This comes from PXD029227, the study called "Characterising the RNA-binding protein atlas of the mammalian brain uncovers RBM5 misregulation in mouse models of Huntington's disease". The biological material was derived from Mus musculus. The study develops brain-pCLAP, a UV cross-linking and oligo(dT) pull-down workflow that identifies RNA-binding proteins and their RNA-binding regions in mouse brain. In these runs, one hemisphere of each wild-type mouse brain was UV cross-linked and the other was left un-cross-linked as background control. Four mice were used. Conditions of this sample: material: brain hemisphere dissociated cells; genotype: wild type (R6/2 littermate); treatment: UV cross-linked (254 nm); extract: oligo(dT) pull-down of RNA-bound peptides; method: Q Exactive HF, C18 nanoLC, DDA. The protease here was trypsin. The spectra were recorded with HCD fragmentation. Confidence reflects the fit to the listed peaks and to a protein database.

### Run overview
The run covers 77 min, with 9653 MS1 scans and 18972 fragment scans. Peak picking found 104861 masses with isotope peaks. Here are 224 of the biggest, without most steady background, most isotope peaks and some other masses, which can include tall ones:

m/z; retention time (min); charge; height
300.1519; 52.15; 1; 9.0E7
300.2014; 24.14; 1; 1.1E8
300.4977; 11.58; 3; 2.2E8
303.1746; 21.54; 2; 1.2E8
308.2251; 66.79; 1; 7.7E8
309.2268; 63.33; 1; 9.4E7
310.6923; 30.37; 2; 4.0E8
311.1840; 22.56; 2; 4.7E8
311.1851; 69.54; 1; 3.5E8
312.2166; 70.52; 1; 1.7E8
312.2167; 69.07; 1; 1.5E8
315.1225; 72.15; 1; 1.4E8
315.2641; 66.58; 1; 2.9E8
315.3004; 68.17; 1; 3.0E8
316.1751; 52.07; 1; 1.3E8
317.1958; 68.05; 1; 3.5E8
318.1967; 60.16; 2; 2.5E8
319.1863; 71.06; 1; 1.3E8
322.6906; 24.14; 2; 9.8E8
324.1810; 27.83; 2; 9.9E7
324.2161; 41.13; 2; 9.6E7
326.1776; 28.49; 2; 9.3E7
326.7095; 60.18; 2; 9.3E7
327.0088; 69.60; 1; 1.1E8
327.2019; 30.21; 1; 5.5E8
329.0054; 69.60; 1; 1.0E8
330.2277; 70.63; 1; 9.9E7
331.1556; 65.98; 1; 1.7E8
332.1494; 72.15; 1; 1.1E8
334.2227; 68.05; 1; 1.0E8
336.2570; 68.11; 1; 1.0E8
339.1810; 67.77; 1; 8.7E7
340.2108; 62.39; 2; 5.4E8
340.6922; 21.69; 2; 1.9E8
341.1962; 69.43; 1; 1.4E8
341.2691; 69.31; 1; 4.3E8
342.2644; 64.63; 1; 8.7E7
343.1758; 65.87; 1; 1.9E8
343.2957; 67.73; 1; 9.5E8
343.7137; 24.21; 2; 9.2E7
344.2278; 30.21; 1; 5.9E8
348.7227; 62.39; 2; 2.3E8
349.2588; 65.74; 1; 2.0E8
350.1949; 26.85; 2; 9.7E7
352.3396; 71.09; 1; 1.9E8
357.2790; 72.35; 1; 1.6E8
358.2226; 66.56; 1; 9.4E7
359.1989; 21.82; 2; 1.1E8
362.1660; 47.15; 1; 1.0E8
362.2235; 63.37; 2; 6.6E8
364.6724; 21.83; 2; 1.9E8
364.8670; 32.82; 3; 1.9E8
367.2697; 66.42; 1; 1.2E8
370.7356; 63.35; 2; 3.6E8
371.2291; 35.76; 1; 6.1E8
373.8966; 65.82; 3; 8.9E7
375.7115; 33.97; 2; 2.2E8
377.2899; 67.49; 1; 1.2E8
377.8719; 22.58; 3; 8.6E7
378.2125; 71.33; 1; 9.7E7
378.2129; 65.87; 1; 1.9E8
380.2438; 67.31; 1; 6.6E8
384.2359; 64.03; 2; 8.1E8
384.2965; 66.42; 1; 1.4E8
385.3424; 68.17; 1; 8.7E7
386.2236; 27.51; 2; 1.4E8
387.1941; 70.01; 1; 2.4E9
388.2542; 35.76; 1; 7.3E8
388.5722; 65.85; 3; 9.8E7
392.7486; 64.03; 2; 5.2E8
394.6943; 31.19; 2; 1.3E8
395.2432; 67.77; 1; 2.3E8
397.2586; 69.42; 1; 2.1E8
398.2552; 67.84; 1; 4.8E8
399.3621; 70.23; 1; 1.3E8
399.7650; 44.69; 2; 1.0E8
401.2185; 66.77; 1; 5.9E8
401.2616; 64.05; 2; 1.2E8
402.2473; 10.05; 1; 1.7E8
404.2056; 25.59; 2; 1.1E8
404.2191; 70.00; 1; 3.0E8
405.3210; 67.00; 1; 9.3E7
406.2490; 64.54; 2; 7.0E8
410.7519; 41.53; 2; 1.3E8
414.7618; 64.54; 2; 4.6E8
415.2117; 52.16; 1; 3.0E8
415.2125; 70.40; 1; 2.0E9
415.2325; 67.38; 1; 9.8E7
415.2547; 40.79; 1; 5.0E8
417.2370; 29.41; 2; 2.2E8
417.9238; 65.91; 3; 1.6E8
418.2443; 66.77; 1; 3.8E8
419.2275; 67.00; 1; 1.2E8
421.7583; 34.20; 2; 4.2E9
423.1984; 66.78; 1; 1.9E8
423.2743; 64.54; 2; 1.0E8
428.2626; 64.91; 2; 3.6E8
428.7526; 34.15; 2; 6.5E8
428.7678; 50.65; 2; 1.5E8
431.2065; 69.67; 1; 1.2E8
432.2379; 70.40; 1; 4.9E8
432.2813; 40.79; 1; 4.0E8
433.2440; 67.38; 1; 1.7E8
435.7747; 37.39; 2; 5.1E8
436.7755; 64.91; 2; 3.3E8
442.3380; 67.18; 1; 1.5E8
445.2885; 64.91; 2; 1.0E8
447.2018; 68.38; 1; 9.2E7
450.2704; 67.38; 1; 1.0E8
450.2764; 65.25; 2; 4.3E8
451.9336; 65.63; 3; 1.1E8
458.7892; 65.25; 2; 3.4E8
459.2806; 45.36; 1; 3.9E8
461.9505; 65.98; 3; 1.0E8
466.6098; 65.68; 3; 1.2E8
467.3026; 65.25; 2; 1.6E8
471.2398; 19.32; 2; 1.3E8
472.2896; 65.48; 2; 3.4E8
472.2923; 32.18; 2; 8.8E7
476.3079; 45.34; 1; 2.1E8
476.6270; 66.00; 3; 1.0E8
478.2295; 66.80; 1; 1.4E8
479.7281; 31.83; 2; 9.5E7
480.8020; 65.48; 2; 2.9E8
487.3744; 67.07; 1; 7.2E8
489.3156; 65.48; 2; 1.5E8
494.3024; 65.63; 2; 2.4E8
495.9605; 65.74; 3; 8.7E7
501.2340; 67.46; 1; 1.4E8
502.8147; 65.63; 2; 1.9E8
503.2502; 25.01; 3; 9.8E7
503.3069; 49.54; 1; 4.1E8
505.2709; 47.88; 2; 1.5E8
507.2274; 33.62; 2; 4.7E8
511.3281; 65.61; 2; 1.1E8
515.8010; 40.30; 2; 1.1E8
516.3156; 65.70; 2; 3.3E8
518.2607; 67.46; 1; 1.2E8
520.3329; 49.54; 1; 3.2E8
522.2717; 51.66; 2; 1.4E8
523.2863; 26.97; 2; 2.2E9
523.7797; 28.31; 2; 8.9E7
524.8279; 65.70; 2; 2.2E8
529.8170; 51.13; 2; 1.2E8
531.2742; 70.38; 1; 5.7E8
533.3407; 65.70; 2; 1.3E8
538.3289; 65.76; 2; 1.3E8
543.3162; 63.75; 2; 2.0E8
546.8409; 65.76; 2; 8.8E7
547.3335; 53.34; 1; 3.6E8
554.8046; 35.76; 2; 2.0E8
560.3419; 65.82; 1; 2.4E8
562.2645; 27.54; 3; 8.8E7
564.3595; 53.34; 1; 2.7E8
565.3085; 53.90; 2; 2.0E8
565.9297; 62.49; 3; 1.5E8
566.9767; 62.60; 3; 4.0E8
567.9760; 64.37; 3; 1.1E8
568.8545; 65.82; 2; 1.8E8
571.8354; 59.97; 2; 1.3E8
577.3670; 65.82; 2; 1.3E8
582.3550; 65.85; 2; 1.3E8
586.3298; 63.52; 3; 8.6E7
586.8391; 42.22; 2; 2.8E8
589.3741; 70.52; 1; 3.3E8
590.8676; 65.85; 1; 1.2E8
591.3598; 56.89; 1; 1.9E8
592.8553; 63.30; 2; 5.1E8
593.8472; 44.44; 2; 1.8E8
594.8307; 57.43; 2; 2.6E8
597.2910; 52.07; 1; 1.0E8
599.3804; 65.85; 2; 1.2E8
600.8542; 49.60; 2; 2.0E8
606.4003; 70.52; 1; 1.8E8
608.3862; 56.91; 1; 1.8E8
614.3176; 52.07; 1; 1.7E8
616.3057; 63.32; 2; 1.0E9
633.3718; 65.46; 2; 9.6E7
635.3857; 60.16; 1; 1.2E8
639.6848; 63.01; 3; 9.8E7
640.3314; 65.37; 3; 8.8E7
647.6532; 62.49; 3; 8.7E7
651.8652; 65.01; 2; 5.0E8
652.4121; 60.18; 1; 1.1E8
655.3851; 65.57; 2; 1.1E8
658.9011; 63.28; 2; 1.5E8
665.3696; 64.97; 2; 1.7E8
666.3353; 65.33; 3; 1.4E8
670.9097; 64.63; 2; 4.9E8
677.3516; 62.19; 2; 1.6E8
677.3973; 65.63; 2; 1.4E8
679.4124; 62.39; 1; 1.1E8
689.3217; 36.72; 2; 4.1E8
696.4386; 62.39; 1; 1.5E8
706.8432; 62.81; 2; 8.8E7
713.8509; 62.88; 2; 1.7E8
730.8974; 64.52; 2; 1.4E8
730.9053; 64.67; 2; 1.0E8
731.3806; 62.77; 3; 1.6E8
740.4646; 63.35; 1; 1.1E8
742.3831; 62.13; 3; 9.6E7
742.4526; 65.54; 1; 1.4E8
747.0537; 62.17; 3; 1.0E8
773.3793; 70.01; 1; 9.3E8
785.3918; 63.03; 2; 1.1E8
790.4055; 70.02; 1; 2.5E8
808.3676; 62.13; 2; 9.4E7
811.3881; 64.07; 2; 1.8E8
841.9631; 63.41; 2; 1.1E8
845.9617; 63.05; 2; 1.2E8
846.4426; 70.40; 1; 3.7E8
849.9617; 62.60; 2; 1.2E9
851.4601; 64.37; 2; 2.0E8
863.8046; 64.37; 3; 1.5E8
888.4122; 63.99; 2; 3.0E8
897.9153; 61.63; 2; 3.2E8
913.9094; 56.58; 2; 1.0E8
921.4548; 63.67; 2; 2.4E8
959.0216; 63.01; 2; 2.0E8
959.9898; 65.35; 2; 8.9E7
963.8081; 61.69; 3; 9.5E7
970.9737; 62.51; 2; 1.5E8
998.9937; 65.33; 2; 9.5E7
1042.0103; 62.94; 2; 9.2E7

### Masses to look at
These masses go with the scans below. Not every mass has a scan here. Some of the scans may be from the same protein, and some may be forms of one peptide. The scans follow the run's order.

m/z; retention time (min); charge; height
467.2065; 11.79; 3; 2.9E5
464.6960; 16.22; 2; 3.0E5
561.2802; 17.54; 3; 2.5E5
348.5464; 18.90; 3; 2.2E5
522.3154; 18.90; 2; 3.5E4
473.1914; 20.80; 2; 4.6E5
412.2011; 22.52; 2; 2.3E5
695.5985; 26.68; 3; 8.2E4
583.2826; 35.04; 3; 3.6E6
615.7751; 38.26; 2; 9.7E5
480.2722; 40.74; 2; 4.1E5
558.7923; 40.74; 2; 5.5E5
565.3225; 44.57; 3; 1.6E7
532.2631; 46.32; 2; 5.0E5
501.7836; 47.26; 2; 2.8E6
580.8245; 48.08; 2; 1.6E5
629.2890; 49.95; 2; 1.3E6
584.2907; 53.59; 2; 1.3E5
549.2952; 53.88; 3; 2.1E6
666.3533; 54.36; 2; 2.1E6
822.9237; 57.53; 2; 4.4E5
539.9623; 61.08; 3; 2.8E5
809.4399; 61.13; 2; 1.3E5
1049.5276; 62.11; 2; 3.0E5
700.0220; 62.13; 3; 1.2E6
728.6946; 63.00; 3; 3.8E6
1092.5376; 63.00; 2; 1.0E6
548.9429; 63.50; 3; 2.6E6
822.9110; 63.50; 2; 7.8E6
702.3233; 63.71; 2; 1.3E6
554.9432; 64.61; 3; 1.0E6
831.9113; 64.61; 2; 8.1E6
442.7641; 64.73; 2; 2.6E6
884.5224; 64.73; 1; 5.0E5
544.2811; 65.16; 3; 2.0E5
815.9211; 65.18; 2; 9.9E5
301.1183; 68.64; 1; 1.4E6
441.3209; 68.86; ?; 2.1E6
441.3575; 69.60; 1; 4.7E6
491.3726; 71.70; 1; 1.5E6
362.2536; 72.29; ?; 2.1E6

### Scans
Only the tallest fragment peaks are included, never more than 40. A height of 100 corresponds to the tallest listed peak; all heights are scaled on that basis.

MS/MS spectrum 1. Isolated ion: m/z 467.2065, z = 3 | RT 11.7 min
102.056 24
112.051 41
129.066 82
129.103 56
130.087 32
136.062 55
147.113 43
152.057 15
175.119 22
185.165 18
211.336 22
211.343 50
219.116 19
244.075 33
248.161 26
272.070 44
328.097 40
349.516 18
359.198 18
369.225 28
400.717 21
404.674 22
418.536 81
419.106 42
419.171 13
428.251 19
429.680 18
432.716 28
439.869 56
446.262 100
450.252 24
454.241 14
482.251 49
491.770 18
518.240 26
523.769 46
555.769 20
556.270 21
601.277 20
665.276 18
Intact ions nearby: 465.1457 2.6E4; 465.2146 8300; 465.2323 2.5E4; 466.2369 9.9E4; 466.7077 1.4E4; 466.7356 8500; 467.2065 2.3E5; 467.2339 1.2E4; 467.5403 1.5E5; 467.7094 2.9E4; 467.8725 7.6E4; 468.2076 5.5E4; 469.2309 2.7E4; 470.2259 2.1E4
Call: EC[+57.0215]M[+15.9949]VM[+15.9949]RDPTTK 99%
Source protein: RNA-binding protein Musashi homolog 2 (Msi2, Q920Q6)
Labelled peaks: 102.056 a1 | 129.103 y1-H2O | 130.087 y1-NH3 | 147.113 y1 | 248.161 y2 | 272.070 b2-H2O | 359.198 y6++ | 400.717 y7-CH4SO++ | 419.106 b3-H2O | 419.171 internal M[+15.9949]RD | 428.251 y4-H2O | 432.716 y7++ | 446.262 y4 | 450.252 y8-CH4SO++ | 482.251 y8++ | 518.240 internal VM[+15.9949]RD | 523.769 y9-CH4SO++ | 555.769 y9++ | 556.270 y9++ isotope

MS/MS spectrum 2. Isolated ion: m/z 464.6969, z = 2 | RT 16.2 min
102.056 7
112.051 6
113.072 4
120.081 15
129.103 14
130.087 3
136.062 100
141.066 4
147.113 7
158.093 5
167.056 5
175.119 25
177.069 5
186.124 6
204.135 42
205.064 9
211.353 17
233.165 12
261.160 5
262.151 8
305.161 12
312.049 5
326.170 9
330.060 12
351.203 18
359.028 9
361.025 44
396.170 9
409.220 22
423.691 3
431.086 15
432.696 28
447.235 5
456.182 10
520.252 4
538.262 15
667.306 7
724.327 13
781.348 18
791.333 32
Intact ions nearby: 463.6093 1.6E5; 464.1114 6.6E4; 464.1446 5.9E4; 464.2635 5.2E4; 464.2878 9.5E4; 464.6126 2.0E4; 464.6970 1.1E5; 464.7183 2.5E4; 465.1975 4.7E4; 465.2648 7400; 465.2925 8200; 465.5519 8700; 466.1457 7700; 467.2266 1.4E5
Call: M[+15.9949]GGEEFSR 99%
Source protein: Atlastin-1 (Atl1, Q8BH66)
Labelled peaks: 102.056 imm(E) | 120.081 imm(F) | 141.066 b2-CH4SO | 158.093 y1-NH3 | 175.119 y1 | 177.069 a2 | 205.064 b2 | 262.151 y2 | 409.220 y3 | 432.696 parent-CH4SO++ | 456.182 parent-NH3++ | 520.252 y4-H2O | 538.262 y4 | 667.306 y5 | 724.327 y6 | 781.348 y7

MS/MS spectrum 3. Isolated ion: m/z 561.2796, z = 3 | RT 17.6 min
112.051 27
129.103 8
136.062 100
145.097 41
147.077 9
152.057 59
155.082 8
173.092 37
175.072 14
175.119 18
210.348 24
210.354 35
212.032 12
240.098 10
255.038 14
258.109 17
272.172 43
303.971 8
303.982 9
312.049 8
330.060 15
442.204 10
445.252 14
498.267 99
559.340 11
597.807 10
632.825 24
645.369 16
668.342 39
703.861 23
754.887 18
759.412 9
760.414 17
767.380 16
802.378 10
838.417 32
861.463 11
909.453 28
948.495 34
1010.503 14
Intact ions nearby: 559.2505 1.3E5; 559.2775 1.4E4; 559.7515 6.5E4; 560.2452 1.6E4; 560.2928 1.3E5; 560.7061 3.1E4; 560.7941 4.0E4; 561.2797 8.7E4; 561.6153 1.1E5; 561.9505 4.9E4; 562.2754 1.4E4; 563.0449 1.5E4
Call: SSTAAAQRPAAGDPEPR 99%
Source protein: a variant or close relative of Ataxin-2 (Atxn2, O70305)
Labelled peaks: 147.077 a2 | 175.072 b2 | 175.119 y1 | 258.109 b3-H2O | 272.172 y2 | 498.267 y4 | 632.825 y12++ | 668.342 y13++ | 703.861 y14++

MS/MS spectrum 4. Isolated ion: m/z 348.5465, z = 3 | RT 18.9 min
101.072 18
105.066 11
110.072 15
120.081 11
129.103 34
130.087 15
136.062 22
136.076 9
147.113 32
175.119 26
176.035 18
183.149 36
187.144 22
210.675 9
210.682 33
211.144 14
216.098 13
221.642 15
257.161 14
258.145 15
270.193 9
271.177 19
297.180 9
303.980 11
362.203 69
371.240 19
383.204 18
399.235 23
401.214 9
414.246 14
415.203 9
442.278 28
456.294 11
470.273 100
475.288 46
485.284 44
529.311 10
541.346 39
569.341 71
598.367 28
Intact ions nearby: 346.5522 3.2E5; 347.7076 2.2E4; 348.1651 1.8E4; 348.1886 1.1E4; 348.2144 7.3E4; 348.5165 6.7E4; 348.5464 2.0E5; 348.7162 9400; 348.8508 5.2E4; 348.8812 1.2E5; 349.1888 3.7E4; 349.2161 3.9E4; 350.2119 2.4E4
Call: IREAVISQK 99%
Source protein: cGMP-dependent 3',5'-cyclic phosphodiesterase (Pde2a, Q922S4)
Labelled peaks: 101.072 imm(Q) | 129.103 y1-H2O | 130.087 y1-NH3 | 147.113 y1 | 216.098 internal SQ | 257.161 y2-H2O | 258.145 y2-NH3 | 270.193 b2 | 362.203 y3 | 371.240 a3 | 399.235 b3 | 442.278 a4 | 470.273 b4 | 475.288 y4 | 541.346 a5 | 569.341 b5

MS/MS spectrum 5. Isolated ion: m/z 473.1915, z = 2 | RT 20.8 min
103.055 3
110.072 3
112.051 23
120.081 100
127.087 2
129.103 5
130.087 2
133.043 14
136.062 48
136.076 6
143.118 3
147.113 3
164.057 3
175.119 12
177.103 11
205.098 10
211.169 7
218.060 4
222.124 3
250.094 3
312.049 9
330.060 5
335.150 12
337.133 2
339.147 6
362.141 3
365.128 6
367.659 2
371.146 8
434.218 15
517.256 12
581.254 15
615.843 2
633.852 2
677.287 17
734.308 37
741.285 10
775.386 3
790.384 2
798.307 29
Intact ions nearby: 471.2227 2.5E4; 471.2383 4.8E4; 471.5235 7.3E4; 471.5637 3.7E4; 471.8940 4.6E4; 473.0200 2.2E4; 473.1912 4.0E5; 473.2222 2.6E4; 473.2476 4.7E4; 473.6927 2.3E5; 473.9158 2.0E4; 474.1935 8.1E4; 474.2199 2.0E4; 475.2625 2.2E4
Call: FGC[+57.0215]M[+15.9949]VC[+57.0215]R 99%
Source protein: Prostamide/prostaglandin F synthase (Prxl2b, Q9DB60)
Labelled peaks: 120.081 imm(F) | 133.043 imm(C(cam)) | 175.119 y1 | 177.103 a2 | 205.098 b2 | 218.060 internal GC[+57.0215] | 335.150 y2 | 337.133 a3 | 339.147 y5-CH4SO++ | 365.128 b3 | 371.146 y5++ | 434.218 y3 | 517.256 y4-CH4SO | 581.254 y4 | 677.287 y5-CH4SO | 734.308 y6-CH4SO | 741.285 y5 | 798.307 y6

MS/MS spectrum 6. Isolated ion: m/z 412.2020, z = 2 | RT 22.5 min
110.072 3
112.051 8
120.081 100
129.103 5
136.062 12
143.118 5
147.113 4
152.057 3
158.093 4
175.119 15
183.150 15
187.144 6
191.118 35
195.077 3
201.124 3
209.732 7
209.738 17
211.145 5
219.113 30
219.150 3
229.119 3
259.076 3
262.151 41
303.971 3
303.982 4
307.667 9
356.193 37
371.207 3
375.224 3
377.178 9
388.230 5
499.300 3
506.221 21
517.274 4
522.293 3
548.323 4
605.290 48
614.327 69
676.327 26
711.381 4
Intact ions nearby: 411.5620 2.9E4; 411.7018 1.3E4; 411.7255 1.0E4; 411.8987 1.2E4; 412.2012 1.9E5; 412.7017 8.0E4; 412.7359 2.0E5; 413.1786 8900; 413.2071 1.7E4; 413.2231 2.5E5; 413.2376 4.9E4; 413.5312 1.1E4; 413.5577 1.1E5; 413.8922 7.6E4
Call: FAVEDSR 99%
Source protein: Tenascin-R (Tnr, Q8BYI9)
Labelled peaks: 120.081 imm(F) | 158.093 y1-NH3 | 175.119 y1 | 191.118 a2 | 201.124 internal VE-CO | 219.113 b2 | 229.119 internal VE | 262.151 y2 | 377.178 y3 | 506.221 y4 | 605.290 y5 | 676.327 y6

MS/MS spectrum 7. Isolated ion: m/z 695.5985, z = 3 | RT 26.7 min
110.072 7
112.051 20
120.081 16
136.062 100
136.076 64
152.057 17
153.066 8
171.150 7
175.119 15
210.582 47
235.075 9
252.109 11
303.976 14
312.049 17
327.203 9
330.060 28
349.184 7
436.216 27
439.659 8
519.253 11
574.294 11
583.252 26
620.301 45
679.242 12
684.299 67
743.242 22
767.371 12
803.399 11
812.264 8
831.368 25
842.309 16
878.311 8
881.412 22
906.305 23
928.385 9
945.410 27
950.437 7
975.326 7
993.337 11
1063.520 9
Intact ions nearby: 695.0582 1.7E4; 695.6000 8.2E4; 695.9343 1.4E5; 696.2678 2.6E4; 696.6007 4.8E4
Call: GGHM[+31.9898]DDGGYSMNFTM[+15.9949]SSSR 20%; or GGHMDDGGYSM[+31.9898]NFTM[+15.9949]SSSR 20%
Localization is not certain.
Source protein: RNA-binding motif protein, X chromosome (Rbmx, Q9WV02), if the peptide is right
Labelled peaks (top candidate): 110.072 imm(H) | 120.081 imm(F) | 136.076 imm(Y) | 175.119 y1 | 252.109 b3 | 349.184 y3 | 436.216 y4 | 519.253 y5-CH4SO | 583.252 y5 | 620.301 y6-CH4SO | 684.299 y6 | 767.371 y7-CH4SO | 831.368 y7 | 881.412 y8-CH4SO | 928.385 y8-NH3 | 945.410 y8

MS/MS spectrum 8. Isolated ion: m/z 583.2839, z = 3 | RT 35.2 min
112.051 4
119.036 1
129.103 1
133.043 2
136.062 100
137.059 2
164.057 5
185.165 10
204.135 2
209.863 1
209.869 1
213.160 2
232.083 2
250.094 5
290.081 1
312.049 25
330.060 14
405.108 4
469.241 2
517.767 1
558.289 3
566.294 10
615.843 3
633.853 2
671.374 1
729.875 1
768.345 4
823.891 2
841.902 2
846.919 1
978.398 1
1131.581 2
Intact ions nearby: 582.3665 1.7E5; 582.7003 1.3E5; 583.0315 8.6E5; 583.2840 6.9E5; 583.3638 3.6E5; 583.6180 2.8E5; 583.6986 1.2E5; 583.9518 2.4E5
Call: LVC[+57.0215]EDPPHELPQEGK 99%
Source protein: cGMP-dependent 3',5'-cyclic phosphodiesterase (Pde2a, Q922S4)
Labelled peaks: 129.103 y1-H2O | 133.043 imm(C(cam)) | 185.165 a2 | 204.135 y2 | 213.160 b2 | 469.241 y8++ | 517.767 y9++ | 558.289 y5 | 566.294 y10++ | 671.374 y6 | 768.345 y13++ | 1131.581 y10

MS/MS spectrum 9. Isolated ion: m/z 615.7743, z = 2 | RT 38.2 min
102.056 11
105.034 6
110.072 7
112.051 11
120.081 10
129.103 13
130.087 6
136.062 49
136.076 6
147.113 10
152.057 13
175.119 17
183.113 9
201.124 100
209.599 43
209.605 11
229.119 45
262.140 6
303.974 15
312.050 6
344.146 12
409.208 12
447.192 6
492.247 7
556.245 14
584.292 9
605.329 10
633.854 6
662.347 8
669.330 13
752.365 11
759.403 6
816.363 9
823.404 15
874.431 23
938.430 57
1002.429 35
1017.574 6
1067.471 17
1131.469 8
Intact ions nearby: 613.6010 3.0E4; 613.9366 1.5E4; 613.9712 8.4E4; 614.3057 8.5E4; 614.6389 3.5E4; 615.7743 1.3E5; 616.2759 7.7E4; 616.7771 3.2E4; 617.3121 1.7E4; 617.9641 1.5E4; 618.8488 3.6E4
Call: VEDAM[+15.9949]LM[+15.9949]FDK 99%
Source protein: RNA-binding protein Musashi homolog 2 (Msi2, Q920Q6)
Labelled peaks: 102.056 imm(E) | 120.081 imm(F) | 129.103 y1-H2O | 130.087 y1-NH3 | 147.113 y1 | 201.124 a2 | 229.119 b2 | 262.140 y2 | 344.146 b3 | 409.208 y3 | 447.192 internal DAM[+15.9949]L | 492.247 y4-CH4SO | 556.245 y4 | 605.329 y5-CH4SO | 669.330 y5 | 752.365 y6-CH4SO | 816.363 y6 | 823.404 y7-CH4SO | 938.430 y8-CH4SO | 1002.429 y8 | 1067.471 y9-CH4SO | 1131.469 y9

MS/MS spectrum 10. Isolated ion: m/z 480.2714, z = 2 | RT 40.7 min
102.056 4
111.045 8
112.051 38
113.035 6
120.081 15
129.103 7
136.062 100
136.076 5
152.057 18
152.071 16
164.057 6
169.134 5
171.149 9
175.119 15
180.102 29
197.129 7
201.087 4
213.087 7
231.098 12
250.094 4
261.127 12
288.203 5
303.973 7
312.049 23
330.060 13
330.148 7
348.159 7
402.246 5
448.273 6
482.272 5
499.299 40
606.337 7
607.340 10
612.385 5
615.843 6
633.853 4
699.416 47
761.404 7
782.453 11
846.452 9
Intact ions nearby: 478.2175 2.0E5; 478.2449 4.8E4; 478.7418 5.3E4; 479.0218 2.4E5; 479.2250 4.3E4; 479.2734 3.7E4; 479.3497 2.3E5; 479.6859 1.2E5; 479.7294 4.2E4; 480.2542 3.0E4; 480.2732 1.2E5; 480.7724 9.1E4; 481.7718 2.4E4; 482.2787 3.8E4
Call: IM[+15.9949]SIPNLR 99%
Source protein: Dynactin subunit 4 (Dctn4, Q8CBY8)
Labelled peaks: 175.119 y1 | 197.129 b2-CH4SO | 261.127 b2 | 288.203 y2 | 330.148 b3-H2O | 348.159 b3 | 402.246 y3 | 448.273 parent-CH4SO++ | 482.272 y4-NH3 | 499.299 y4 | 612.385 y5 | 699.416 y6 | 782.453 y7-CH4SO | 846.452 y7

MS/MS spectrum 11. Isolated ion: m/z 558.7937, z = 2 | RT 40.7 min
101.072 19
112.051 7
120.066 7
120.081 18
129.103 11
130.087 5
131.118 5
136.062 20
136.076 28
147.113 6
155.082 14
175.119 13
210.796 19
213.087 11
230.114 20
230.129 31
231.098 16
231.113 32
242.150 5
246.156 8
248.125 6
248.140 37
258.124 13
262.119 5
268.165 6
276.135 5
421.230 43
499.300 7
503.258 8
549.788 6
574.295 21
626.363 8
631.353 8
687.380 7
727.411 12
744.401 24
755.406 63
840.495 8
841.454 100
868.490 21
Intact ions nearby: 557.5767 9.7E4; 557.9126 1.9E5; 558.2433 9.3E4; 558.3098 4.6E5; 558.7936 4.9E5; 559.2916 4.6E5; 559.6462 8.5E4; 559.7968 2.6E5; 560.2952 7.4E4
Call: QFPGLAQEAR 99%
Source protein: Protein O-linked-mannose beta-1,4-N-acetylglucosaminyltransferase 2 (Pomgnt2, Q8BW41)
Labelled peaks: 101.072 a1 | 120.081 imm(F) | 155.082 internal PG | 175.119 y1 | 242.150 internal GLA | 246.156 y2 | 248.140 a2 | 258.124 b2-H2O | 268.165 internal PGL | 276.135 b2 | 421.230 y8++ | 503.258 y4 | 549.788 parent-H2O++ | 574.295 y5 | 687.380 y6 | 744.401 y7 | 841.454 y8

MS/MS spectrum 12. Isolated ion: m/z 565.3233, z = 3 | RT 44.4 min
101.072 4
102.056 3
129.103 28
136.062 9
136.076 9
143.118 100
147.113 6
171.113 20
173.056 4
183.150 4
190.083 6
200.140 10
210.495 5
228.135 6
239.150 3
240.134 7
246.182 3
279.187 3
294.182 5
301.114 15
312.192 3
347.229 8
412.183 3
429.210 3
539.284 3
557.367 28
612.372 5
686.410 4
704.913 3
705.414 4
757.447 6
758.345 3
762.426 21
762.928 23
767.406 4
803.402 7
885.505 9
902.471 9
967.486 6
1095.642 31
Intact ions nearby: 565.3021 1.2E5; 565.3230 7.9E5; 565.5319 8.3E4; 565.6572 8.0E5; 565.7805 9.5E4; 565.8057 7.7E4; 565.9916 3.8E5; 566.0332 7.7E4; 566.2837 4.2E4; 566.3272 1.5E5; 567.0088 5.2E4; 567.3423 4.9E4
Call: GLN[+0.9840]GQKPLGAAEPITVK 98%
Source protein: ELAV-like protein 3 (Elavl3, Q60900)
Labelled peaks: 101.072 imm(Q) | 102.056 imm(E) | 129.103 y1-H2O | 143.118 a2 | 147.113 y1 | 171.113 b2 | 173.056 internal N[+0.9840]G | 246.182 y2 | 279.187 y5++ | 294.182 internal PIT-H2O | 301.114 internal N[+0.9840]GQ | 312.192 internal PIT | 347.229 y3 | 429.210 internal N[+0.9840]GQK | 539.284 internal PLGAAE | 557.367 y5 | 612.372 y12++ | 686.410 y6 | 704.913 y14++ | 705.414 y14++ isotope | 757.447 y7 | 762.426 y15++ | 762.928 y15++ isotope | 885.505 y9 | 1095.642 y11

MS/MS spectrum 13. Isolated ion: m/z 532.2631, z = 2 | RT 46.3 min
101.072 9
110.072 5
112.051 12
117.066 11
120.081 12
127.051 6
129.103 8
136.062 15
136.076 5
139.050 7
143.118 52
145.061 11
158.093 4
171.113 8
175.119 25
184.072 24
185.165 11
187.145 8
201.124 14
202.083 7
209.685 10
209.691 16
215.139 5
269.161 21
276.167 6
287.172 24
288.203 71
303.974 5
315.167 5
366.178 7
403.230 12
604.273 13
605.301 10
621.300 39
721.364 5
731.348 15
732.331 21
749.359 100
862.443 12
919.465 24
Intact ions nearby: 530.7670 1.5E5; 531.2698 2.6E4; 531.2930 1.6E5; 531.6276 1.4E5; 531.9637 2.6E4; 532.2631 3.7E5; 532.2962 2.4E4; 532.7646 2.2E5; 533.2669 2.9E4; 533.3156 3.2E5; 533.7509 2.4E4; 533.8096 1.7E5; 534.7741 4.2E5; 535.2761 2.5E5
Call: GSGIQW[+31.9898]DLR 90%
Source protein: NADH dehydrogenase [ubiquinone] iron-sulfur protein 2, mitochondrial (Ndufs2, Q91WD5)
Labelled peaks: 101.072 imm(Q) | 117.066 a2 | 127.051 b2-H2O | 143.118 internal GI-CO | 145.061 b2 | 158.093 y1-NH3 | 171.113 internal GI | 175.119 y1 | 184.072 b3-H2O | 202.083 b3 | 287.172 a4 | 288.203 y2 | 315.167 b4 | 366.178 y5-H2O++ | 403.230 y3 | 604.273 y4-NH3 | 621.300 y4 | 731.348 y5-H2O | 732.331 y5-NH3 | 749.359 y5 | 862.443 y6 | 919.465 y7

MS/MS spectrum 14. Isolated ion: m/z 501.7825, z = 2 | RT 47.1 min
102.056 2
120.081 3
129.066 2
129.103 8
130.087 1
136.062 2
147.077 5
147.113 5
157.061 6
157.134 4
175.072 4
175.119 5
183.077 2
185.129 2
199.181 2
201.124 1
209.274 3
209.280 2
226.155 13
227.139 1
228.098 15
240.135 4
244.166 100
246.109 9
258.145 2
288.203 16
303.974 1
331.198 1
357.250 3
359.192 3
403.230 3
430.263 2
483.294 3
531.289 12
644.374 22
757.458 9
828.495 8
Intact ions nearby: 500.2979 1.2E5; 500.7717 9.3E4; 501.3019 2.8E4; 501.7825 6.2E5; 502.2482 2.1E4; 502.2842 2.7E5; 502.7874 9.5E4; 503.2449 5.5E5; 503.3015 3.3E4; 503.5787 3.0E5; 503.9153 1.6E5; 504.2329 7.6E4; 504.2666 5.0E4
Call: SSALLQDLR 99%
Source protein: MAP kinase-activating death domain protein (Madd, Q80U28)
Labelled peaks: 147.077 a2 | 157.061 b2-H2O | 157.134 internal AL-CO | 175.072 b2 | 175.119 y1 | 185.129 internal AL | 228.098 b3-H2O | 246.109 b3 | 288.203 y2 | 331.198 a4 | 359.192 b4 | 403.230 y3 | 531.289 y4 | 644.374 y5 | 757.458 y6 | 828.495 y7

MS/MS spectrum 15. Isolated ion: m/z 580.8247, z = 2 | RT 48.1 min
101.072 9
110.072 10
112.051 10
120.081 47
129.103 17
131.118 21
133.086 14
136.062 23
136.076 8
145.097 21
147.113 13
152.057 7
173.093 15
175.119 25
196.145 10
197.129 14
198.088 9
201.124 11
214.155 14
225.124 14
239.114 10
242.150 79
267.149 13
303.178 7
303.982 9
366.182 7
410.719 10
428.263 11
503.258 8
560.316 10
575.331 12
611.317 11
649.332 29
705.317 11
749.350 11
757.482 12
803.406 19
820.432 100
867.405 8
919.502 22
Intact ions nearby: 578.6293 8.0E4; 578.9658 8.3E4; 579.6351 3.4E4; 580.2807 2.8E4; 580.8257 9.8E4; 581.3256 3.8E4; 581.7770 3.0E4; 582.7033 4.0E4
Call: LQVPYVGASAR 90%
Source protein: Adenine nucleotide translocase lysine N-methyltransferase (Antkmt, Q501J2)
Labelled peaks: 101.072 imm(Q) | 136.076 imm(Y) | 175.119 y1 | 197.129 internal VP | 214.155 a2 | 225.124 b2-NH3 | 242.150 b2 | 410.719 y8++ | 560.316 y6 | 803.406 y8-NH3 | 820.432 y8 | 919.502 y9

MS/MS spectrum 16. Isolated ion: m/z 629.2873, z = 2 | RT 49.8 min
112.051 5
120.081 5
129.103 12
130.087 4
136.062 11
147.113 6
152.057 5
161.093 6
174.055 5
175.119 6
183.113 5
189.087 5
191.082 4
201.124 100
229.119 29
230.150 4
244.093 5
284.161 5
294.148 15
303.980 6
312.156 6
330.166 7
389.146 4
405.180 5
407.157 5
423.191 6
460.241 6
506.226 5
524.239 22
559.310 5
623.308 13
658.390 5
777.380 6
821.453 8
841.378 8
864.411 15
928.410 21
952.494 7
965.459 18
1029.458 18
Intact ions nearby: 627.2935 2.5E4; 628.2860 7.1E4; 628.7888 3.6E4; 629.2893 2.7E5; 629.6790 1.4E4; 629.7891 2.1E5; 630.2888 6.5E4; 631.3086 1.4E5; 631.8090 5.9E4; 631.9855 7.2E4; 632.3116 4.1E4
Call: DLTSW[+31.9898]VTEM[+15.9949]K 90%
Source protein: Spectrin alpha chain, non-erythrocytic 1 (Sptan1, P16546)
Labelled peaks: 129.103 y1-H2O | 130.087 y1-NH3 | 147.113 y1 | 161.093 internal TS-CO | 189.087 internal TS | 201.124 a2 | 229.119 b2 | 230.150 y2-CH4SO | 294.148 y2 | 312.156 y5++ | 330.166 b3 | 389.146 internal TSW[+31.9898]-H2O | 405.180 y3-H2O | 407.157 internal TSW[+31.9898] | 423.191 y3 | 460.241 y4-CH4SO | 506.226 y4-H2O | 524.239 y4 | 559.310 y5-CH4SO | 623.308 y5 | 777.380 y6-CH4SO | 841.378 y6 | 864.411 y7-CH4SO | 928.410 y7 | 965.459 y8-CH4SO | 1029.458 y8

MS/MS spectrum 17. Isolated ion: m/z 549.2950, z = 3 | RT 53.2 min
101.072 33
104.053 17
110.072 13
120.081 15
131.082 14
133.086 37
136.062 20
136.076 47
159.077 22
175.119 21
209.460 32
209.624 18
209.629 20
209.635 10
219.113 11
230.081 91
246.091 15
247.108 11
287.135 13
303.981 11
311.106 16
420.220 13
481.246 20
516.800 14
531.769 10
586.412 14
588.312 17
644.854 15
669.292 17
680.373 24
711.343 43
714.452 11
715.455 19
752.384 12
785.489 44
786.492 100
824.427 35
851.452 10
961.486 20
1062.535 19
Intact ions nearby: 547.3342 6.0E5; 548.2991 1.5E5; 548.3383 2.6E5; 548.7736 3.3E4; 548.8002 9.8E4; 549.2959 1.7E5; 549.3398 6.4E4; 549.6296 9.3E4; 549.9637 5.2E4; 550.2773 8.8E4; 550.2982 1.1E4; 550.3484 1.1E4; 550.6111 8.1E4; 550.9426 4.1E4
Call: TGQALLTHLYQSSAR 99%
Source protein: ELAV-like protein 3 (Elavl3, Q60900)
Labelled peaks: 101.072 imm(Q) | 110.072 imm(H) | 131.082 a2 | 136.076 imm(Y) | 159.077 b2 | 175.119 y1 | 287.135 b3 | 420.220 y4 | 481.246 y8++ | 531.769 y9++ | 588.312 y10++ | 644.854 y11++ | 680.373 y12++ | 711.343 y6 | 824.427 y7 | 961.486 y8 | 1062.535 y9

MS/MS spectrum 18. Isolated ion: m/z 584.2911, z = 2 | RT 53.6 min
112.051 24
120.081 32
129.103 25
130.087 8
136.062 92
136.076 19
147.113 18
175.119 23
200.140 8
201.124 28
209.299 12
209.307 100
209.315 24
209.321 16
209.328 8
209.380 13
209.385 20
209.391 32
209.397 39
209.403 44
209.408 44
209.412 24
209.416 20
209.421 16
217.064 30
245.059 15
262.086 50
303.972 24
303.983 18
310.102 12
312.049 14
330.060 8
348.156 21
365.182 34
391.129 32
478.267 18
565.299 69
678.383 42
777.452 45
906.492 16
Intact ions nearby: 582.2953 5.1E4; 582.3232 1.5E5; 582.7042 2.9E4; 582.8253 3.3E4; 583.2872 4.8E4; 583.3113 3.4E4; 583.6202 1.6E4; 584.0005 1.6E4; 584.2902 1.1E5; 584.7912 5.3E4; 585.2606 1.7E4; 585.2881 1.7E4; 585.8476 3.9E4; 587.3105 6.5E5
Call: M[+15.9949]NEVISLW[+31.9898]K 90%
Source protein: Spectrin alpha chain, non-erythrocytic 1 (Sptan1, P16546)
Labelled peaks: 129.103 y1-H2O | 130.087 y1-NH3 | 147.113 y1 | 245.059 b2-NH3 | 262.086 b2 | 348.156 y2-NH3 | 365.182 y2 | 391.129 b3 | 478.267 y3 | 565.299 y4 | 678.383 y5 | 777.452 y6 | 906.492 y7

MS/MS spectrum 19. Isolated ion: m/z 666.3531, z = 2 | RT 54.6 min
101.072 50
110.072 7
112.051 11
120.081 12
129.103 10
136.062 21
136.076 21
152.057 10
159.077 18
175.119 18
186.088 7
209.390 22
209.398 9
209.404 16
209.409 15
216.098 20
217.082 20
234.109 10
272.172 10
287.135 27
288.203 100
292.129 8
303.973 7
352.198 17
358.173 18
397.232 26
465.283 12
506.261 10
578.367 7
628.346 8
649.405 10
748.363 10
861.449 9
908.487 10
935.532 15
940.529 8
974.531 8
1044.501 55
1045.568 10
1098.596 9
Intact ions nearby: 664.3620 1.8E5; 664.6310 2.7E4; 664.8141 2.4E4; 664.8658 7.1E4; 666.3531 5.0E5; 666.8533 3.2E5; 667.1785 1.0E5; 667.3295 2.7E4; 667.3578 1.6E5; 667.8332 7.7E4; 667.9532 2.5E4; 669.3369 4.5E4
Compared with scan 17, this peptide measures about 314.17 Da lighter. The peaks in common include scan 17's b2 and b3. Moved by the same mass: that scan's y9 to 748.363 (y6 here).
Call: TGQALLTHLYQS 99%
Source protein: ELAV-like protein 3 (Elavl3, Q60900)
Labelled peaks: 101.072 imm(Q) | 110.072 imm(H) | 136.076 imm(Y) | 159.077 b2 | 216.098 y2-H2O | 217.082 y2-NH3 | 234.109 y2 | 287.135 b3 | 352.198 internal LTH | 358.173 b4 | 465.283 internal LLTH | 748.363 y6 | 861.449 y7 | 935.532 b9 | 974.531 y8 | 1045.568 y9 | 1098.596 b10

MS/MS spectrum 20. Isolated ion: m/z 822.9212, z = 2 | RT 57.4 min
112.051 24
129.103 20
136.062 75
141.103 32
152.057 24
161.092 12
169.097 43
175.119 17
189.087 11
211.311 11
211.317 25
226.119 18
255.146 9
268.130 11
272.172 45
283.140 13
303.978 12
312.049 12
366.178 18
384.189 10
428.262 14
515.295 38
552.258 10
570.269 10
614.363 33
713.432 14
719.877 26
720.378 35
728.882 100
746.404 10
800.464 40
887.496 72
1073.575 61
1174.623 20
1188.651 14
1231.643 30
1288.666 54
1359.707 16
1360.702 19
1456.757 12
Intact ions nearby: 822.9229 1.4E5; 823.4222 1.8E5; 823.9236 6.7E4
Call: TSPAGGTWSSVVSGVPR 99%
Source protein: Ataxin-2 (Atxn2, O70305)
Labelled peaks: 141.103 internal PA-CO | 161.092 a2 | 169.097 internal PA | 175.119 y1 | 189.087 b2 | 226.119 internal PAG | 255.146 y2-NH3 | 268.130 b3-H2O | 272.172 y2 | 283.140 internal PAGG | 384.189 internal PAGGT | 428.262 y4 | 515.295 y5 | 570.269 internal PAGGTW | 614.363 y6 | 713.432 y7 | 719.877 y15-H2O++ | 720.378 y15-H2O++ isotope | 728.882 y15++ | 800.464 y8 | 887.496 y9 | 1073.575 y10 | 1174.623 y11 | 1231.643 y12 | 1288.666 y13 | 1359.707 y14 | 1360.702 y14 isotope | 1456.757 y15

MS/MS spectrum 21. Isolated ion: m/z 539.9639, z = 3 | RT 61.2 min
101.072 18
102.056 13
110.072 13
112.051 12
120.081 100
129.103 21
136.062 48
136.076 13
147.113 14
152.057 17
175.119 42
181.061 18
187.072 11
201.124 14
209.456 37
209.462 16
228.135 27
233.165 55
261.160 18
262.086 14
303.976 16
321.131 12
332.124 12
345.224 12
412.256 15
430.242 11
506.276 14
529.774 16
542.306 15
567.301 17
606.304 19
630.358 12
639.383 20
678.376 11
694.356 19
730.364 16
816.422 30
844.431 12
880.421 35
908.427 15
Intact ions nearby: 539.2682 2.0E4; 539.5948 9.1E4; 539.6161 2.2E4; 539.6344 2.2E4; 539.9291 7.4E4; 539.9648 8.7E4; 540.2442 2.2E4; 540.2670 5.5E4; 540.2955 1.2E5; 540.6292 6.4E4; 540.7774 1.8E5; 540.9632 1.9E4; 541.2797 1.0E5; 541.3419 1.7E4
Call: VQIAQVVGESTAM[+15.9949]LR 90%
Source protein: 7-methylguanosine phosphate-specific 5'-nucleotidase (Nt5c3b, Q3UFY7)
Labelled peaks: 101.072 imm(Q) | 102.056 imm(E) | 175.119 y1 | 228.135 b2 | 412.256 b4 | 506.276 y4 | 630.358 y6-CH4SO | 639.383 b6 | 694.356 y6 | 816.422 y8-CH4SO | 880.421 y8

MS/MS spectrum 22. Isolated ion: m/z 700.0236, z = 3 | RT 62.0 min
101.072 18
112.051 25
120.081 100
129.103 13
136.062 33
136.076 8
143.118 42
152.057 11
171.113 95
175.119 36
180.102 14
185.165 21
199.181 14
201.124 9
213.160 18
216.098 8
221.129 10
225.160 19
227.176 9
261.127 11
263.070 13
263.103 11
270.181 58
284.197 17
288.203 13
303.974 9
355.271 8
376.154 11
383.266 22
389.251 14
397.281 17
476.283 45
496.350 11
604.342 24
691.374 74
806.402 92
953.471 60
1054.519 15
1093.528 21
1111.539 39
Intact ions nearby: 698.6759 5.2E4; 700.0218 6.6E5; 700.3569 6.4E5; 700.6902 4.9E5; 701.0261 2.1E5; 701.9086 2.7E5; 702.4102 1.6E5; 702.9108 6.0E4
Call: VAVLLM[+15.9949]DTQGTFDSQSTLR 99%
Source protein: Atlastin-1 (Atl1, Q8BH66)
Labelled peaks: 101.072 imm(Q) | 120.081 imm(F) | 143.118 a2 | 171.113 b2 | 175.119 y1 | 185.165 internal VL-CO | 199.181 internal LL-CO | 213.160 internal VL | 216.098 internal SQ | 227.176 internal LL | 261.127 internal LM[+15.9949] | 263.070 internal M[+15.9949]D | 263.103 internal FD | 270.181 b3 | 284.197 internal AVL | 288.203 y2 | 355.271 a4 | 376.154 internal LM[+15.9949]D | 383.266 b4 | 389.251 y3 | 397.281 internal AVLL | 476.283 y4 | 496.350 b5 | 604.342 y5 | 691.374 y6 | 806.402 y7 | 953.471 y8 | 1054.519 y9 | 1093.528 y10-H2O | 1111.539 y10

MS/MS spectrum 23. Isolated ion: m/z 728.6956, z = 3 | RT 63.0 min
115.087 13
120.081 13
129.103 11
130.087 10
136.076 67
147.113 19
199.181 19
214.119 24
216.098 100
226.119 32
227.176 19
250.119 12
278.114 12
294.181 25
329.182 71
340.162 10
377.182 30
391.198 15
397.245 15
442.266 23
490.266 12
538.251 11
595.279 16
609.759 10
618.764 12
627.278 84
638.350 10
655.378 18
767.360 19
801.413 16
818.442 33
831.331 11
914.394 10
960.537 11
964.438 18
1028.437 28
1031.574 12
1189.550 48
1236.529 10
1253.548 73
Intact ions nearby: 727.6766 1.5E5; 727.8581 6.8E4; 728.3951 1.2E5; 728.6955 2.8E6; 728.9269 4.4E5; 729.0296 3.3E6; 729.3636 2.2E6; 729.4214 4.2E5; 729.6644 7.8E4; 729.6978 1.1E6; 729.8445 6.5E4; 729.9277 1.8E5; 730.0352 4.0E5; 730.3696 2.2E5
Call: TNLIVNYLPQNM[+15.9949]TQDEFK 99%
Source protein: ELAV-like protein 3 (Elavl3, Q60900)
Labelled peaks: 120.081 imm(F) | 129.103 y1-H2O | 130.087 y1-NH3 | 136.076 imm(Y) | 147.113 y1 | 199.181 internal LI-CO | 214.119 internal VN | 216.098 b2 | 226.119 internal PQ | 227.176 internal LI | 250.119 internal NY-CO | 278.114 internal NY | 294.181 y2 | 329.182 b3 | 340.162 internal PQN | 377.182 internal VNY | 391.198 internal NYL | 442.266 b4 | 490.266 internal IVNY | 538.251 y4 | 595.279 y10-CH4SO++ | 618.764 y10-NH3++ | 627.278 y10++ | 638.350 b6-NH3 | 655.378 b6 | 767.360 y6 | 801.413 b7-NH3 | 818.442 b7 | 914.394 y7 | 964.438 y8-CH4SO | 1028.437 y8 | 1189.550 y10-CH4SO | 1236.529 y10-NH3 | 1253.548 y10

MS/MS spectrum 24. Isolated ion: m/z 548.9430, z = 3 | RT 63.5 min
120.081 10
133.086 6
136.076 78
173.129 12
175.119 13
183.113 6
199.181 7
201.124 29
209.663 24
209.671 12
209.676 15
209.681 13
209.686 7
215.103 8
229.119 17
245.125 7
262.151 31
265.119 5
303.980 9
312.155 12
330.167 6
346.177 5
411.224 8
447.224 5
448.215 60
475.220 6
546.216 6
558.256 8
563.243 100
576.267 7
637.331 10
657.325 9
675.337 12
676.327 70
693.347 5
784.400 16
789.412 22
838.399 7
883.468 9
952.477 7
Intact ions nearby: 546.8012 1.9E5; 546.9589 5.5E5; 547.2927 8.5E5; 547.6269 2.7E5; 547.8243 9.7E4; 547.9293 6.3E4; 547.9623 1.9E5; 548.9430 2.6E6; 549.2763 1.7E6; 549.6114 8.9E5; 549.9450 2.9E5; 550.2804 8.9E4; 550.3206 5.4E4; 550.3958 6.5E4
Call: VETVYTYLLDGESR 99%
Source protein: cGMP-dependent 3',5'-cyclic phosphodiesterase (Pde2a, Q922S4)
Labelled peaks: 136.076 imm(Y) | 175.119 y1 | 201.124 a2 | 229.119 b2 | 245.125 y2-NH3 | 262.151 y2 | 265.119 internal YT | 312.155 b3-H2O | 330.167 b3 | 411.224 b4-H2O | 448.215 y4 | 546.216 y5-NH3 | 563.243 y5 | 675.337 b6-H2O | 676.327 y6 | 693.347 b6 | 789.412 y7 | 838.399 b7-H2O | 952.477 y8

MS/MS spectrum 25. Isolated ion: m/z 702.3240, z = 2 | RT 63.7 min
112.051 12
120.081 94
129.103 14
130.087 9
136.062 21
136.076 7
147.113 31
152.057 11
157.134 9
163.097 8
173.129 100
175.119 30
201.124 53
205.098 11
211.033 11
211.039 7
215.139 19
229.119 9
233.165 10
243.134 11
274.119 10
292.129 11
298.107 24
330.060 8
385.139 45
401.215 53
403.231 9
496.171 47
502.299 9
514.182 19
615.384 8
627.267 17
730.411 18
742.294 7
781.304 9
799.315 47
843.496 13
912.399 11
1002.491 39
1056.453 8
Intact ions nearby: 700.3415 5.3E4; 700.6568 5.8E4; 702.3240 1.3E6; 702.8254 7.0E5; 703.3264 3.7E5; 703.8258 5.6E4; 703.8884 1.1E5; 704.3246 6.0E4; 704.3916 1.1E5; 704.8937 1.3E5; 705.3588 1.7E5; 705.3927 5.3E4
Call: SLFGSIGDIESC[+47.9847]K 90%
Source protein: ELAV-like protein 3 (Elavl3, Q60900)
Labelled peaks: 120.081 imm(F) | 129.103 y1-H2O | 130.087 y1-NH3 | 147.113 y1 | 173.129 a2 | 201.124 b2 | 205.098 internal FG | 215.139 internal IE-CO | 229.119 internal DI | 243.134 internal IE | 274.119 internal FGS-H2O | 292.129 internal FGS | 298.107 y2 | 385.139 y3 | 496.171 y4-H2O | 514.182 y4 | 627.267 y5 | 742.294 y6 | 781.304 y7-H2O | 799.315 y7 | 912.399 y8 | 1056.453 y10

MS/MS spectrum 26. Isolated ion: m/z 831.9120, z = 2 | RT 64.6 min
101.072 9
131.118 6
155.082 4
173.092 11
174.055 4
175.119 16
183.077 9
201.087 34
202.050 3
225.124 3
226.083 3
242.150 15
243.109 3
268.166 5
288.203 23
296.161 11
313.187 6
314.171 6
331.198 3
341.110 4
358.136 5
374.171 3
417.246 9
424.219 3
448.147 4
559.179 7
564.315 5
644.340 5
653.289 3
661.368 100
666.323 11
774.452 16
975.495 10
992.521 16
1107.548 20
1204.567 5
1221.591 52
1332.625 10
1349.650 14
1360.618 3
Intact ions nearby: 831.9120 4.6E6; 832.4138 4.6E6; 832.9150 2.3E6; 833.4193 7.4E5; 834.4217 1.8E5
Call: EALQNDW[+31.9898]LPFELR 90%
Source protein: UBX domain-containing protein 6 (Ubxn6, Q99PL6)
Labelled peaks: 101.072 imm(Q) | 173.092 a2 | 175.119 y1 | 183.077 b2-H2O | 201.087 b2 | 242.150 internal LQ | 243.109 internal QN | 288.203 y2 | 296.161 b3-H2O | 313.187 internal ALQ | 314.171 b3 | 358.136 internal QND | 374.171 internal PFE | 417.246 y3 | 424.219 b4-H2O | 448.147 internal NDW[+31.9898] | 564.315 y4 | 644.340 y5-NH3 | 653.289 b6-H2O | 661.368 y5 | 666.323 y10-H2O++ | 774.452 y6 | 975.495 y7-NH3 | 992.521 y7 | 1107.548 y8 | 1204.567 y9-NH3 | 1221.591 y9 | 1332.625 y10-NH3 | 1349.650 y10

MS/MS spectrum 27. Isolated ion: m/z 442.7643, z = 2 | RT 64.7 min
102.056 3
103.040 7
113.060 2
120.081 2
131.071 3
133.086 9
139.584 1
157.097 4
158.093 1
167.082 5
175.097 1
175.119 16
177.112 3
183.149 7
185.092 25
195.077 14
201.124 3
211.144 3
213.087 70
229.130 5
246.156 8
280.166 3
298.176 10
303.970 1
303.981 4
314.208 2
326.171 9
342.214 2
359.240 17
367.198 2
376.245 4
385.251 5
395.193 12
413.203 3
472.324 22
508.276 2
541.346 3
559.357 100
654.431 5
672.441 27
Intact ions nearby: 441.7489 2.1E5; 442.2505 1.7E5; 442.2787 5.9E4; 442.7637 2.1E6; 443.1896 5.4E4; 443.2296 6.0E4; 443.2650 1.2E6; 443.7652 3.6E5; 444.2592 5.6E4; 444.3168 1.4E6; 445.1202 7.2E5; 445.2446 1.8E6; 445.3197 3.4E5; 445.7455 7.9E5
Call: [+27.9949]-SPLSLIAR 90%
Source protein: ELAV-like protein 3 (Elavl3, Q60900)
Labelled peaks: 158.093 y1-NH3 | 175.119 y1 | 183.149 internal PL-CO | 185.092 a2 | 195.077 b2-H2O | 201.124 internal LS | 211.144 internal PL | 213.087 b2 | 229.130 y2-NH3 | 246.156 y2 | 298.176 a3 | 314.208 internal LSL | 326.171 b3 | 342.214 y3-NH3 | 359.240 y3 | 376.245 y7-H2O++ | 385.251 y7++ | 395.193 b4-H2O | 413.203 b4 | 472.324 y4 | 508.276 b5-H2O | 541.346 y5-H2O | 559.357 y5 | 654.431 y6-H2O | 672.441 y6

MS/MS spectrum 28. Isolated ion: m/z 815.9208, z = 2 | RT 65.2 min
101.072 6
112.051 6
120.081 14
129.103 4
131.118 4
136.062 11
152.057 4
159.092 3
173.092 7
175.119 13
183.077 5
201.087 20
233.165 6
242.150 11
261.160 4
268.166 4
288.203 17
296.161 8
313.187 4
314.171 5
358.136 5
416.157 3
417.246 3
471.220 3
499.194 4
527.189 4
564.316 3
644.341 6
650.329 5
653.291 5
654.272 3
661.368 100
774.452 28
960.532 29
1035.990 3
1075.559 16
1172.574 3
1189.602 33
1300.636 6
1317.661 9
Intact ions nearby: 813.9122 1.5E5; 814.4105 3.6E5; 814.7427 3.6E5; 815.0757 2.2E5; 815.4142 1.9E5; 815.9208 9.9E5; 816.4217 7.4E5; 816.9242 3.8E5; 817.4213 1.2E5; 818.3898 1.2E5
Against scan 26, the neutral mass is about 31.98 Da lighter. Recurring here: that scan's b2, b3, y1, y2, y3, y4, y5 and y6. Moved by the same mass: scan 26's y7 to 960.532, y8 to 1075.559, y9 to 1189.602, y10 to 1317.661.
Call: EALQNDWLPFELR 99%
Source protein: UBX domain-containing protein 6 (Ubxn6, Q99PL6)
Labelled peaks: 101.072 imm(Q) | 120.081 imm(F) | 159.092 imm(W) | 173.092 a2 | 175.119 y1 | 183.077 b2-H2O | 201.087 b2 | 242.150 internal LQ | 288.203 y2 | 296.161 b3-H2O | 313.187 internal ALQ | 314.171 b3 | 358.136 internal QND | 416.157 internal NDW | 417.246 y3 | 471.220 internal LQND | 564.316 y4 | 644.341 y5-NH3 | 650.329 y10-H2O++ | 653.291 b6-H2O | 654.272 b6-NH3 | 661.368 y5 | 774.452 y6 | 960.532 y7 | 1075.559 y8 | 1172.574 y9-NH3 | 1189.602 y9 | 1300.636 y10-NH3 | 1317.661 y10

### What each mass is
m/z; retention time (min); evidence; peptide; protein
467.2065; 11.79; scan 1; EC[+57.0215]M[+15.9949]VM[+15.9949]RDPTTK; Msi2
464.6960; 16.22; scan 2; M[+15.9949]GGEEFSR; Atl1
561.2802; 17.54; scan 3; SSTAAAQRPAAGDPEPR; a variant or close relative of Atxn2
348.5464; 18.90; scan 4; IREAVISQK; Pde2a
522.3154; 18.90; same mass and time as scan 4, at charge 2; IREAVISQK; Pde2a
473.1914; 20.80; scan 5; FGC[+57.0215]M[+15.9949]VC[+57.0215]R; Prxl2b
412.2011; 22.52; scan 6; FAVEDSR; Tnr
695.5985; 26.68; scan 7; GGHM[+31.9898]DDGGYSMNFTM[+15.9949]SSSR (only a guess); Rbmx, if the peptide is right
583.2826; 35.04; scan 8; LVC[+57.0215]EDPPHELPQEGK; Pde2a
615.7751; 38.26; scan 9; VEDAM[+15.9949]LM[+15.9949]FDK; Msi2
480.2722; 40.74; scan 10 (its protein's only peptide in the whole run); IM[+15.9949]SIPNLR; Dctn4 (rests on one peptide)
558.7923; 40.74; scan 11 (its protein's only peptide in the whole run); QFPGLAQEAR; Pomgnt2 (rests on one peptide)
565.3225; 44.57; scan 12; GLN[+0.9840]GQKPLGAAEPITVK; Elavl3
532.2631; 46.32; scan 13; GSGIQW[+31.9898]DLR; Ndufs2
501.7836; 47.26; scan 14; SSALLQDLR; Madd
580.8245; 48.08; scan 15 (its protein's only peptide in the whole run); LQVPYVGASAR; Antkmt (rests on one peptide)
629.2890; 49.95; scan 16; DLTSW[+31.9898]VTEM[+15.9949]K; Sptan1
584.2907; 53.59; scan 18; M[+15.9949]NEVISLW[+31.9898]K; Sptan1
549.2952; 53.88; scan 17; TGQALLTHLYQSSAR; Elavl3
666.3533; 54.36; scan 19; TGQALLTHLYQS; Elavl3
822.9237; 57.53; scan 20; TSPAGGTWSSVVSGVPR; Atxn2
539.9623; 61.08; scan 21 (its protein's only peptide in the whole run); VQIAQVVGESTAM[+15.9949]LR; Nt5c3b (rests on one peptide)
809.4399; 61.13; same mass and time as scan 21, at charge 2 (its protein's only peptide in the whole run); VQIAQVVGESTAM[+15.9949]LR; Nt5c3b (rests on one peptide)
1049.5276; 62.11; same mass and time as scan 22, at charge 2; VAVLLM[+15.9949]DTQGTFDSQSTLR; Atl1
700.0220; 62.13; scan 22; VAVLLM[+15.9949]DTQGTFDSQSTLR; Atl1
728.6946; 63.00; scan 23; TNLIVNYLPQNM[+15.9949]TQDEFK; Elavl3
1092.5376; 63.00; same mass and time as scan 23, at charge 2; TNLIVNYLPQNM[+15.9949]TQDEFK; Elavl3
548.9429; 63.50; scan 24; VETVYTYLLDGESR; Pde2a
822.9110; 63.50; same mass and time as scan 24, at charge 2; VETVYTYLLDGESR; Pde2a
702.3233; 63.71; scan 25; SLFGSIGDIESC[+47.9847]K; Elavl3
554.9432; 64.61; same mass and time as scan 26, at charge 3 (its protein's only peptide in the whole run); EALQNDW[+31.9898]LPFELR; Ubxn6 (rests on one peptide)
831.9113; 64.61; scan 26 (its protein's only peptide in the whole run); EALQNDW[+31.9898]LPFELR; Ubxn6 (rests on one peptide)
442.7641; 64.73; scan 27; [+27.9949]-SPLSLIAR; Elavl3
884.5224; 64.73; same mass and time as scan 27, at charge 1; [+27.9949]-SPLSLIAR; Elavl3
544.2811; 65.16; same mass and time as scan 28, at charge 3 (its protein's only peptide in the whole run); EALQNDWLPFELR; Ubxn6 (rests on one peptide)
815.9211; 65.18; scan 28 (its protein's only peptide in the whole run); EALQNDWLPFELR; Ubxn6 (rests on one peptide)
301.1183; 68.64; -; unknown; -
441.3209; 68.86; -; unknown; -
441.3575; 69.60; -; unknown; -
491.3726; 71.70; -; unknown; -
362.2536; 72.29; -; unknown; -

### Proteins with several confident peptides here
- Scans 1 and 9: 2 peptides of RNA-binding protein Musashi homolog 2 (Msi2, Q920Q6). These scans cover residues 49-59 and 136-145 of its 346 residues.
- Scans 2 and 22: 2 peptides of Atlastin-1 (Atl1, Q8BH66). These scans cover residues 140-158 and 408-415 of its 558 residues.
- Scans 3 and 20: 2 peptides of Ataxin-2 (Atxn2, O70305) or of its close relatives.
- Scans 4, 8 and 24: 3 peptides of cGMP-dependent 3',5'-cyclic phosphodiesterase (Pde2a, Q922S4). These scans cover residues 76-113 of its 939 residues.
- Scans 12, 17, 19, 23, 25 and 27: 6 peptides of ELAV-like protein 3 (Elavl3, Q60900). These scans cover residues 39-69, 185-201, 210-224 and 251-258 of its 367 residues.
- Scans 16 and 18: 2 peptides of Spectrin alpha chain, non-erythrocytic 1 (Sptan1, P16546). These scans cover residues 372-381 and 653-661 of its 2472 residues.